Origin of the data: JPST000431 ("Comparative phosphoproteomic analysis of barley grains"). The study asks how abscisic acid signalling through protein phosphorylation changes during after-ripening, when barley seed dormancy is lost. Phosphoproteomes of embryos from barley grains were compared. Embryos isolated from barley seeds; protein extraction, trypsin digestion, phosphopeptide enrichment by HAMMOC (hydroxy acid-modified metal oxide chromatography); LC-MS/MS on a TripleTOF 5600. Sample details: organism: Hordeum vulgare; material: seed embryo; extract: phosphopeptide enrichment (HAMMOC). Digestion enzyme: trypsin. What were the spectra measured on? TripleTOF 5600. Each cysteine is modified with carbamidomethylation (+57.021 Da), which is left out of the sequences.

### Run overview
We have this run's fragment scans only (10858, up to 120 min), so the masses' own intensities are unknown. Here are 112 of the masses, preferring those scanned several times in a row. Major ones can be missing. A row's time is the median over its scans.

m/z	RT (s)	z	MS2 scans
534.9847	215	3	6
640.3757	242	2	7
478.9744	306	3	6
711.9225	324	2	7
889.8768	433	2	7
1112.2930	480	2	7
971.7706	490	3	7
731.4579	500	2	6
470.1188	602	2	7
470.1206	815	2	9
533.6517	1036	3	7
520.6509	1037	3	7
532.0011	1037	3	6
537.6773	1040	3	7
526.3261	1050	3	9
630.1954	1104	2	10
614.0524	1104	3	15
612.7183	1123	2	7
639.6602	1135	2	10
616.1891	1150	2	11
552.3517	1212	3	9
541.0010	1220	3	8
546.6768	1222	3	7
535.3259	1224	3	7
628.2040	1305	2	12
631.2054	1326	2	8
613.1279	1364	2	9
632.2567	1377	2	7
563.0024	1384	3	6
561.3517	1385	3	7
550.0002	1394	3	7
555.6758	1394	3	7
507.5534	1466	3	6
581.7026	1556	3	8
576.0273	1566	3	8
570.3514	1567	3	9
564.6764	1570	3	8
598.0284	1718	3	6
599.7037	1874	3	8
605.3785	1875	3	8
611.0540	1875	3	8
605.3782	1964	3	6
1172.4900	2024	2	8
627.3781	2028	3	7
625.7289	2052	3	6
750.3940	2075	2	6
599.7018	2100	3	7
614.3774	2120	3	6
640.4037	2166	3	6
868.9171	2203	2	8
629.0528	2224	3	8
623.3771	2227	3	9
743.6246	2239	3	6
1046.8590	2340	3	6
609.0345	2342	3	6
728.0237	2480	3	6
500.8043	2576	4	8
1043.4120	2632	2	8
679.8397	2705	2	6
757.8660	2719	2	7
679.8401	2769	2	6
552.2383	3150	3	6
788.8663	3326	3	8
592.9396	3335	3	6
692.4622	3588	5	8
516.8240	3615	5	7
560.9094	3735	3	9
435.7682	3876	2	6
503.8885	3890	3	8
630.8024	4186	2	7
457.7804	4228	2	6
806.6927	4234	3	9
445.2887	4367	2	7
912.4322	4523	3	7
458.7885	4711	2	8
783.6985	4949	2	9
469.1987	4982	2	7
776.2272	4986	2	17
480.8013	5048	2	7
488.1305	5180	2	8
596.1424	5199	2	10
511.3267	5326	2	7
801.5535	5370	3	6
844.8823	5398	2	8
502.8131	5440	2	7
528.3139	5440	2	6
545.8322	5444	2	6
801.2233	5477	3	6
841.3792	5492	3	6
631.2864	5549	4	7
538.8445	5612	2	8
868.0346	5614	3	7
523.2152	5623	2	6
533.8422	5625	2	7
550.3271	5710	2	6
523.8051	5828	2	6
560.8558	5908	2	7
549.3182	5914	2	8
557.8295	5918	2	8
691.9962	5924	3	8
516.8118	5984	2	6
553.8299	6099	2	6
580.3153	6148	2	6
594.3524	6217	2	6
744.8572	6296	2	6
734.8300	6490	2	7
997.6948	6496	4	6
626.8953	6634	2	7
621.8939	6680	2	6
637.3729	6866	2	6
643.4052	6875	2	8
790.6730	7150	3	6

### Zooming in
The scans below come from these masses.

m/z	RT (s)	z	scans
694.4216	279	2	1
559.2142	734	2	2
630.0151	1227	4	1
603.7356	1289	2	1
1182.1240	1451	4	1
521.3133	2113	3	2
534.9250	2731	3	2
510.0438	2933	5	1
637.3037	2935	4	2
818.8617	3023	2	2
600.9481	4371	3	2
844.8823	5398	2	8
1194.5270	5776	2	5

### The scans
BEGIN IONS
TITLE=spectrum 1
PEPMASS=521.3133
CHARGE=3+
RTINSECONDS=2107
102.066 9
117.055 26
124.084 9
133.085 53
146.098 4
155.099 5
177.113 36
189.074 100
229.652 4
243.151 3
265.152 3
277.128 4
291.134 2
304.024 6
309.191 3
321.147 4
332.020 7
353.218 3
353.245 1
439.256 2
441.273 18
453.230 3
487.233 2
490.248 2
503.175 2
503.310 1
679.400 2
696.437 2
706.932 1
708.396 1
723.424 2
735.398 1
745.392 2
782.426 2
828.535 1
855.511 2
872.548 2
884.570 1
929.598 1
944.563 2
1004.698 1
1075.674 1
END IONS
Fragment annotation: none made
Ranked matches: no peptide assigned

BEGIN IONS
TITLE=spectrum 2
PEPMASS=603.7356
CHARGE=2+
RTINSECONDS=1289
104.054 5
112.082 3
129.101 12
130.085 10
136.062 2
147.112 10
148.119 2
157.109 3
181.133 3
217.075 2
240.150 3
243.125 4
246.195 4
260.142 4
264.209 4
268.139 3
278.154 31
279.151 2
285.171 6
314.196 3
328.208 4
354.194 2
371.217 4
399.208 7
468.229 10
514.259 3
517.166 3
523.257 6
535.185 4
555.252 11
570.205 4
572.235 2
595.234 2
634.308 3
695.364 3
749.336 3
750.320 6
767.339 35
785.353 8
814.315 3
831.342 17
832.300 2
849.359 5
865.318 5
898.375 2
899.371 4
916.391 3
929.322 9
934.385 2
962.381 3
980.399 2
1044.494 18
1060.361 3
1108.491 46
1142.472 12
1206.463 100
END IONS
Fragment annotation: 147.112 is y1 +K, 278.154 is y2 +M, 285.171 is b2 +RQ, 399.208 is b3 +N, 929.322 is b7, 1060.361 is b8 +M, 129.101 is y1-H2O, 130.085 is y1-NH3, 260.142 is y2-H2O, 517.166 is y8-NH3^2, 268.139 is b2-NH3, 468.229 is b4-H3PO4, 831.342 is b7-H3PO4, 865.318 is b7-CH4SO, 962.381 is b8-H3PO4, 371.217 is a3, 595.234 is parent-NH3^2, 1206.463 is parent, 104.054 is imm(M)
Ranked matches:
* RQNS(+79.97)M(+15.99)TDMK (likely)
* RQNSM(+15.99)T(+79.97)DMK (long shot)
Positional isomers that this scan does not fully resolve.

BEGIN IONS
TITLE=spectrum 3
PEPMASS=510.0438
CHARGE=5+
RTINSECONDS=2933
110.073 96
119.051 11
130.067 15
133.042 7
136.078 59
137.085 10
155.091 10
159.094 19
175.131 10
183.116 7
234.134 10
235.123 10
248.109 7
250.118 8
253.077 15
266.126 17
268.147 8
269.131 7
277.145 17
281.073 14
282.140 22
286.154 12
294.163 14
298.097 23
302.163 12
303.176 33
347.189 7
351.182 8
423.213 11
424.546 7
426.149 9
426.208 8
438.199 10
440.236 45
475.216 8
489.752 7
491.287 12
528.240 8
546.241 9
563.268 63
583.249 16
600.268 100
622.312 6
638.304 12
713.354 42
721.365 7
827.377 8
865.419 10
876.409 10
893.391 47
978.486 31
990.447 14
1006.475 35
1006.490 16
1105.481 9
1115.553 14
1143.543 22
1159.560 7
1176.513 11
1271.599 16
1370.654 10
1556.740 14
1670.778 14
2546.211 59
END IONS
Fragment annotation: 303.176 is y2 +QR, 440.236 is y3 +H, 600.268 is y4 +C, 713.354 is y5 +L, 876.409 is y6 +Y, 990.447 is y7 +N, 1105.481 is y8 +D, 1176.513 is y9 +A, 638.304 is y10^2 +V, 294.163 is b2 +HR, 351.182 is b3 +G, 563.268 is b5 +PD, 282.140 is b5^2, 893.391 is b8 +WSG, 1006.490 is b9 +L, 1143.543 is b10 +H, 1271.599 is b11 +Q, 424.546 is b11^3, 1370.654 is b12 +V, 721.365 is b13^2 +A, 1556.740 is b14 +D, 1670.778 is b15 +N, 286.154 is y2-NH3, 423.213 is y3-NH3, 583.249 is y4-NH3, 277.145 is b2-NH3, 546.241 is b5-NH3, 438.199 is b8-H2O^2, 827.377 is b15-NH3^2, 978.486 is a9, 1115.553 is a10, 266.126 is int HQ, 298.097 is int CH, 426.208 is int RGPD, 110.073 is imm(H), 133.042 is imm(C(cam)), 136.078 is imm(Y), 159.094 is imm(W)
Ranked matches:
* HRGPDWSGLHQVADNYLCHQR (near certain)

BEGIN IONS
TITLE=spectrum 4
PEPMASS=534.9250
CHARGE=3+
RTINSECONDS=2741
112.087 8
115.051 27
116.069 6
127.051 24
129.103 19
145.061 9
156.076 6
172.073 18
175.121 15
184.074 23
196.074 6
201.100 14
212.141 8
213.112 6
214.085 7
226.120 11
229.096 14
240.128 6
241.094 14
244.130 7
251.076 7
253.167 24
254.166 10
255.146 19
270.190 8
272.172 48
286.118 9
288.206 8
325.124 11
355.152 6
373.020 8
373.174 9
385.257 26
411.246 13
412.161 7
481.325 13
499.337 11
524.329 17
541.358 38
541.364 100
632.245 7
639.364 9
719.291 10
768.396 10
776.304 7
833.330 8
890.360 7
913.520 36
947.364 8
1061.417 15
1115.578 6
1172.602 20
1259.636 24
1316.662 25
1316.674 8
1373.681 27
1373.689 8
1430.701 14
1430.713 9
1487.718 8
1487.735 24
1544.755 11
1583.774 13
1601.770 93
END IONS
Fragment annotation: none made
Ranked matches: no confident match

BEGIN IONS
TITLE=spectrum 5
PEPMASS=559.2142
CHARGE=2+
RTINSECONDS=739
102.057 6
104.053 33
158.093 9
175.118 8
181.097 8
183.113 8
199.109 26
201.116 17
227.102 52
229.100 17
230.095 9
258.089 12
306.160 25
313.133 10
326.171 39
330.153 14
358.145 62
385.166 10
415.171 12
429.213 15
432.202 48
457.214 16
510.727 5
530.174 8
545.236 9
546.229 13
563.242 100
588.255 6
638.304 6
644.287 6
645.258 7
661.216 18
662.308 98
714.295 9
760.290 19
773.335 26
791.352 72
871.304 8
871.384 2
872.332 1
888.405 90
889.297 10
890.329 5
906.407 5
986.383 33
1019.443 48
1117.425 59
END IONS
Fragment annotation: 175.118 is y1 +R, 306.160 is y2 +M, 530.174 is y4 +GS(+79.97), 661.216 is y5 +M, 760.290 is y6 +V, 986.383 is y8 +PE, 229.100 is b2 +MP, 358.145 is b3 +E, 457.214 is b4 +V, 588.255 is b5 +M, 158.093 is y1-NH3, 432.202 is y4-H3PO4, 563.242 is y5-H3PO4, 662.308 is y6-H3PO4, 791.352 is y7-H3PO4, 871.304 is y7-H2O, 888.405 is y8-H3PO4, 714.295 is b7-H3PO4, 330.153 is a3, 429.213 is a4, 1117.425 is parent, 199.109 is int PE-CO, 227.102 is int PE, 326.171 is int PEV, 102.057 is imm(E), 104.053 is imm(M)
Ranked matches:
* MPEVMGS(+79.97)MR (near certain)

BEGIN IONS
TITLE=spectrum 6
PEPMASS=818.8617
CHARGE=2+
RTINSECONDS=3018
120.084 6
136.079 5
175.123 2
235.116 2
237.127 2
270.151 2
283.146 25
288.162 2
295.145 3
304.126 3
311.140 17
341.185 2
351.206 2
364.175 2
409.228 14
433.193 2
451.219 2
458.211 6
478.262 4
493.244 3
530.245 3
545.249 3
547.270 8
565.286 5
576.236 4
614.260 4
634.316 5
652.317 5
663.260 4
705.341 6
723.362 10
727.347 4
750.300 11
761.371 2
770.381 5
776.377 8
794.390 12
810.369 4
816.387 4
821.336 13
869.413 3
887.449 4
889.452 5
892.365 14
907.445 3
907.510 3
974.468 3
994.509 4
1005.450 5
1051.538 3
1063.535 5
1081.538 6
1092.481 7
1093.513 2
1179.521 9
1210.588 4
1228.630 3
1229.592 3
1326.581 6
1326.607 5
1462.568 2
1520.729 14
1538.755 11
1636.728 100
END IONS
Fragment annotation: 409.228 is y3 +PHR, 576.236 is y4 +S(+79.97), 663.260 is y5 +S, 750.300 is y6 +S, 821.336 is y7 +A, 892.365 is y8 +A, 1005.450 is y9 +L, 1092.481 is y10 +S, 1179.521 is y11 +S, 1326.581 is y12 +F, 311.140 is b2 +YF, 458.211 is b3 +F, 545.249 is b4 +S, 816.387 is b7 +SLA, 974.468 is b9 +AS, 478.262 is y4-H3PO4, 565.286 is y5-H3PO4, 652.317 is y6-H3PO4, 723.362 is y7-H3PO4, 794.390 is y8-H3PO4, 994.509 is y10-H3PO4, 1081.538 is y11-H3PO4, 1228.630 is y12-H3PO4, 614.260 is b5-H2O, 727.347 is b6-H2O, 869.413 is b8-H2O, 283.146 is a2, 1636.728 is parent, 295.145 is int FF, 120.084 is imm(F)
Ranked matches:
* YFFSSLAASSS(+79.97)PHR (near certain)

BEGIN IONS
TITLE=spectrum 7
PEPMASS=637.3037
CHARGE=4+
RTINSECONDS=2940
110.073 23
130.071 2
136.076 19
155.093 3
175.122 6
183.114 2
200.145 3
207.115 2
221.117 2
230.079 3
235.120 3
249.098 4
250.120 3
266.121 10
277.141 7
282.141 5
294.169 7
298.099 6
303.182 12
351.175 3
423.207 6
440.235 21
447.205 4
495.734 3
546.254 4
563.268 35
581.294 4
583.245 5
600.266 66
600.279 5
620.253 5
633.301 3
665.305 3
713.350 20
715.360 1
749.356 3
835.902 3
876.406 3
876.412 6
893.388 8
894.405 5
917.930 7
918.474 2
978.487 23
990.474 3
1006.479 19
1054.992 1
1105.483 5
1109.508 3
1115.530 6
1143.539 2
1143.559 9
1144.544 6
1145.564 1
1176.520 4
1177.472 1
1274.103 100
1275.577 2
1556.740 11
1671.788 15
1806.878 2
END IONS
Same neutral mass as scan 3, at another charge and at about the same time. Recurring here: that scan's b14, y2, y3, y4, y5, y6, y8 and y9.
Fragment annotation: 175.122 is y1 +R, 303.182 is y2 +Q, 440.235 is y3 +H, 600.266 is y4 +C, 713.350 is y5 +L, 876.412 is y6 +Y, 990.474 is y7 +N, 495.734 is y7^2, 1105.483 is y8 +D, 1176.520 is y9 +A, 1275.577 is y10 +V, 294.169 is b2 +HR, 563.268 is b5 +GPD, 282.141 is b5^2, 749.356 is b6 +W, 893.388 is b8 +SG, 447.205 is b8^2, 1006.479 is b9 +L, 1143.539 is b10 +H, 1556.740 is b14, 835.902 is b15^2 +N, 423.207 is y3-NH3, 583.245 is y4-NH3, 277.141 is b2-NH3, 978.487 is a9, 230.079 is int DN, 298.099 is int CH, 110.073 is imm(H), 136.076 is imm(Y)
Ranked matches:
* HRGPDWSGLHQVADNYLCHQR (near certain)

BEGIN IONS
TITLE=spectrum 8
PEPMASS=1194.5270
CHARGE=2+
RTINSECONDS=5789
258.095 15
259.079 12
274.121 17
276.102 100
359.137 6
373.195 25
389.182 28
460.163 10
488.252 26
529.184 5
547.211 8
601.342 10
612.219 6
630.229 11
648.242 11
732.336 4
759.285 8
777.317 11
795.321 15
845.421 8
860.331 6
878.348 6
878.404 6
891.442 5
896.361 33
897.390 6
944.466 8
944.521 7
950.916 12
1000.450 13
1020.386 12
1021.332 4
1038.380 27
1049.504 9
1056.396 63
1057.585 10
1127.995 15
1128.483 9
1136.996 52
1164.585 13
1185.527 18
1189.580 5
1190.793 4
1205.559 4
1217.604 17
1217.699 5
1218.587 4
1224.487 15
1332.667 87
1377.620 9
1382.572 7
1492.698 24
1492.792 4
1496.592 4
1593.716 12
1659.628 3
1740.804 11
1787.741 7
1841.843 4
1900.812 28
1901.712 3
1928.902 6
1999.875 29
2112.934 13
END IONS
Fragment annotation: 276.102 is y2 +CP, 389.182 is y3 +L, 488.252 is y4 +V, 601.342 is y5 +I, 1164.585 is y10, 1332.667 is y12 +PA, 1492.698 is y13 +C, 1593.716 is y14 +T, 1740.804 is y15 +F, 1841.843 is y16 +T, 1928.902 is y17 +S, 460.163 is b4, 648.242 is b6 +ST, 795.321 is b7 +F, 896.361 is b8 +T, 1056.396 is b9 +C, 1224.487 is b11 +PA, 1382.572 is b13 +GT, 1496.592 is b14 +N, 1659.628 is b15 +Y, 1787.741 is b16 +Q, 1900.812 is b17 +I, 1999.875 is b18 +V, 2112.934 is b19 +L, 1217.604 is y11-H2O, 1218.587 is y11-NH3, 529.184 is b5-H2O, 630.229 is b6-H2O, 777.317 is b7-H2O, 878.348 is b8-H2O, 1038.380 is b9-H2O, 1185.527 is parent-H2O^2, 274.121 is int LC, 359.137 is int TCP
Ranked matches:
* DDQTSTFTCPAGTNYQIVLCP (near certain)

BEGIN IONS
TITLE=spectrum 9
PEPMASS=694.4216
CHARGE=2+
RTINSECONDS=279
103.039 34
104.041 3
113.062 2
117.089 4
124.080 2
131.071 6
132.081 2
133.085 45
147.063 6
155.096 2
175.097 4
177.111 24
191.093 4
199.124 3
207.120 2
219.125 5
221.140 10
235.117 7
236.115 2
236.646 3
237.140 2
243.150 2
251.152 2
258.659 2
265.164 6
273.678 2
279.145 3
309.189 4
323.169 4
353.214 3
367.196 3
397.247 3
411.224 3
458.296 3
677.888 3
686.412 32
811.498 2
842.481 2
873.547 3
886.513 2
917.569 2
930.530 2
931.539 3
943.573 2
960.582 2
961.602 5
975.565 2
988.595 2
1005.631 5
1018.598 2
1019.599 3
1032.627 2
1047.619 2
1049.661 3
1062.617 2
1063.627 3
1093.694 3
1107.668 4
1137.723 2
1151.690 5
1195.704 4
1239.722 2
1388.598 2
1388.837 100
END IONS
Fragment annotation: none made
Ranked matches: unknown

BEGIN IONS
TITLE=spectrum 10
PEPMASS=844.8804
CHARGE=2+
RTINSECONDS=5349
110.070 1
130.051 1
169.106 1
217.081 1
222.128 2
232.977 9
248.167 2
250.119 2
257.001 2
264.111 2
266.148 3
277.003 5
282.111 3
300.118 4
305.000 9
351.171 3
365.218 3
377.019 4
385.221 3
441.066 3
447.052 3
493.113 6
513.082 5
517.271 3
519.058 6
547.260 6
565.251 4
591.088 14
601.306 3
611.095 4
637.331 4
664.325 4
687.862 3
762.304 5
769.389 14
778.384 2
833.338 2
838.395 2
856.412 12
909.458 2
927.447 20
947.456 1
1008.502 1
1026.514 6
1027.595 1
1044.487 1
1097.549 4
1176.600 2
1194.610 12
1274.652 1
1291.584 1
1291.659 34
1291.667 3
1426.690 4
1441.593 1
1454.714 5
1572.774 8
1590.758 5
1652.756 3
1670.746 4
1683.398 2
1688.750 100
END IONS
Fragment annotation: 385.221 is y3 +HTK, 769.389 is y7, 856.412 is y8 +S, 927.447 is y9 +A, 1026.514 is y10 +V, 1097.549 is y11 +A, 1194.610 is y12 +P, 1291.667 is y13 +P, 130.051 is b1 +(+42.01)-S, 217.081 is b2 +S, 762.304 is b7, 833.338 is b8 +A, 1441.593 is b14, 838.395 is y8-H2O, 1008.502 is y10-H2O, 1176.600 is y12-H2O, 1274.652 is y13-NH3, 637.331 is y13-H2O^2, 687.862 is y14-H3PO4^2, 300.118 is b3-H3PO4, 565.251 is b6-H3PO4, 664.325 is b7-H3PO4, 1688.750 is parent, 266.148 is int PPA, 365.218 is int PPAV, 110.070 is imm(H)
Ranked matches:
* (+42.01)-SST(+79.97)PPAVASPASEHTK (very likely)

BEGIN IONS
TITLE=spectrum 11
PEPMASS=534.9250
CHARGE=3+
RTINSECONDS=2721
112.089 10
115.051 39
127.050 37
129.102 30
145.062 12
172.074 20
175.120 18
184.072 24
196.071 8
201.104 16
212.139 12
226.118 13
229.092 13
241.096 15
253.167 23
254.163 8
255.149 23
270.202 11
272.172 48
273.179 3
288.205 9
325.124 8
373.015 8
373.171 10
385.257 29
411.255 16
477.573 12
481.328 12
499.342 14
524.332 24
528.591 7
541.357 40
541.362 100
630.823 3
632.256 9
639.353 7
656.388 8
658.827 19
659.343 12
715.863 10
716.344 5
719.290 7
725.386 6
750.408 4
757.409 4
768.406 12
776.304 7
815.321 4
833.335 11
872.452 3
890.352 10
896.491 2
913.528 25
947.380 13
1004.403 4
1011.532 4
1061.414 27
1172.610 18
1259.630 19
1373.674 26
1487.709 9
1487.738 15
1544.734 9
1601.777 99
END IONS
Fragment annotation: none made
Ranked matches: none found

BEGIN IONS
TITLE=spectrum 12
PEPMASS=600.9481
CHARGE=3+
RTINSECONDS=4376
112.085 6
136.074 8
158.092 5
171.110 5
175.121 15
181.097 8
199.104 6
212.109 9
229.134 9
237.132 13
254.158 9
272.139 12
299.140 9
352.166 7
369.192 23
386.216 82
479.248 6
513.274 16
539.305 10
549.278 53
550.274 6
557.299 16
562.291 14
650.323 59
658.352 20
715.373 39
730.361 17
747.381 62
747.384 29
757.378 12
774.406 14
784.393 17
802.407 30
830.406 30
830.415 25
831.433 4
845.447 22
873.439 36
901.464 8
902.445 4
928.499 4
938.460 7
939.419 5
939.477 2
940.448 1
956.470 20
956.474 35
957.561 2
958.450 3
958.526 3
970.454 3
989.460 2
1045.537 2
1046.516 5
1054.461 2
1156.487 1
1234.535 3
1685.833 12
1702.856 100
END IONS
Fragment annotation: 175.121 is y1 +R, 386.216 is y3 +PN, 549.278 is y4 +Y, 650.323 is y5 +T, 747.381 is y6 +P, 254.158 is b2 +RP, 557.299 is b5 +TTT, 658.352 is b6 +T, 715.373 is b7 +G, 802.407 is b8 +S, 873.439 is b9 +A, 1054.461 is b10 +T(+79.97), 158.092 is y1-NH3, 272.139 is y2-NH3, 369.192 is y3-NH3, 730.361 is y6-NH3, 830.415 is y7-H3PO4, 901.464 is y8-H3PO4, 237.132 is b2-NH3, 784.393 is b8-H2O, 956.474 is b10-H3PO4, 1234.535 is b12-H2O, 774.406 is a8, 845.447 is a9, 136.074 is imm(Y)
Ranked matches:
* RPTTTTGSAT(+79.97)PTYPNR (near certain)

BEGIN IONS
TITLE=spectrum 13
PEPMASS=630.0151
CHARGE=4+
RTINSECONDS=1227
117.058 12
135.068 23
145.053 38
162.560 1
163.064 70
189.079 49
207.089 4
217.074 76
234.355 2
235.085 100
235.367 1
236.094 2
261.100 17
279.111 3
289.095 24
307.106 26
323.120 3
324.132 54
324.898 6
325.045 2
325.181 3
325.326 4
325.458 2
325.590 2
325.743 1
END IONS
Fragment annotation: none made
Ranked matches: unidentified

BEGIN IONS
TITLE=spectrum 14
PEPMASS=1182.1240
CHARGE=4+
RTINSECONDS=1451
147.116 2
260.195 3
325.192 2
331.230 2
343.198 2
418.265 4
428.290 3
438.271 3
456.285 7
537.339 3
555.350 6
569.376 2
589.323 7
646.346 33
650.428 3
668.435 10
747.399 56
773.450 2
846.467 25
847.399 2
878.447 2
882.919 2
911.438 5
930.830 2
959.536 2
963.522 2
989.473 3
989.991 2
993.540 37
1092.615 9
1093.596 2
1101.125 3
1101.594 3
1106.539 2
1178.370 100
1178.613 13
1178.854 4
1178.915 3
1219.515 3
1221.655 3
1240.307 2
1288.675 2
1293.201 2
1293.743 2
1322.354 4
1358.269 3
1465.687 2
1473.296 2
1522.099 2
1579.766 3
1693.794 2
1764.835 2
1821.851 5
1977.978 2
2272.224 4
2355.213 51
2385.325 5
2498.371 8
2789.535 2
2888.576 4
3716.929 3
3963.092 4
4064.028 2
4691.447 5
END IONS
Fragment annotation: none made
Ranked matches: no peptide assigned

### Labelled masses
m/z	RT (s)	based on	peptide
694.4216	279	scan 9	unknown
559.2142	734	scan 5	MPEVMGS(+79.97)MR
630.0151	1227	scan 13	unknown
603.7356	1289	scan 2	RQNS(+79.97)M(+15.99)TDMK (site uncertain)
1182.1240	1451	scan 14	unknown
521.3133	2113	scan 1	unknown
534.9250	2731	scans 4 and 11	unknown
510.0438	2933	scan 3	HRGPDWSGLHQVADNYLCHQR
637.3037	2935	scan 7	HRGPDWSGLHQVADNYLCHQR
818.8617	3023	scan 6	YFFSSLAASSS(+79.97)PHR
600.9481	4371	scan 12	RPTTTTGSAT(+79.97)PTYPNR
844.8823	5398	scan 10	(+42.01)-SST(+79.97)PPAVASPASEHTK
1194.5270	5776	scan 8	DDQTSTFTCPAGTNYQIVLCP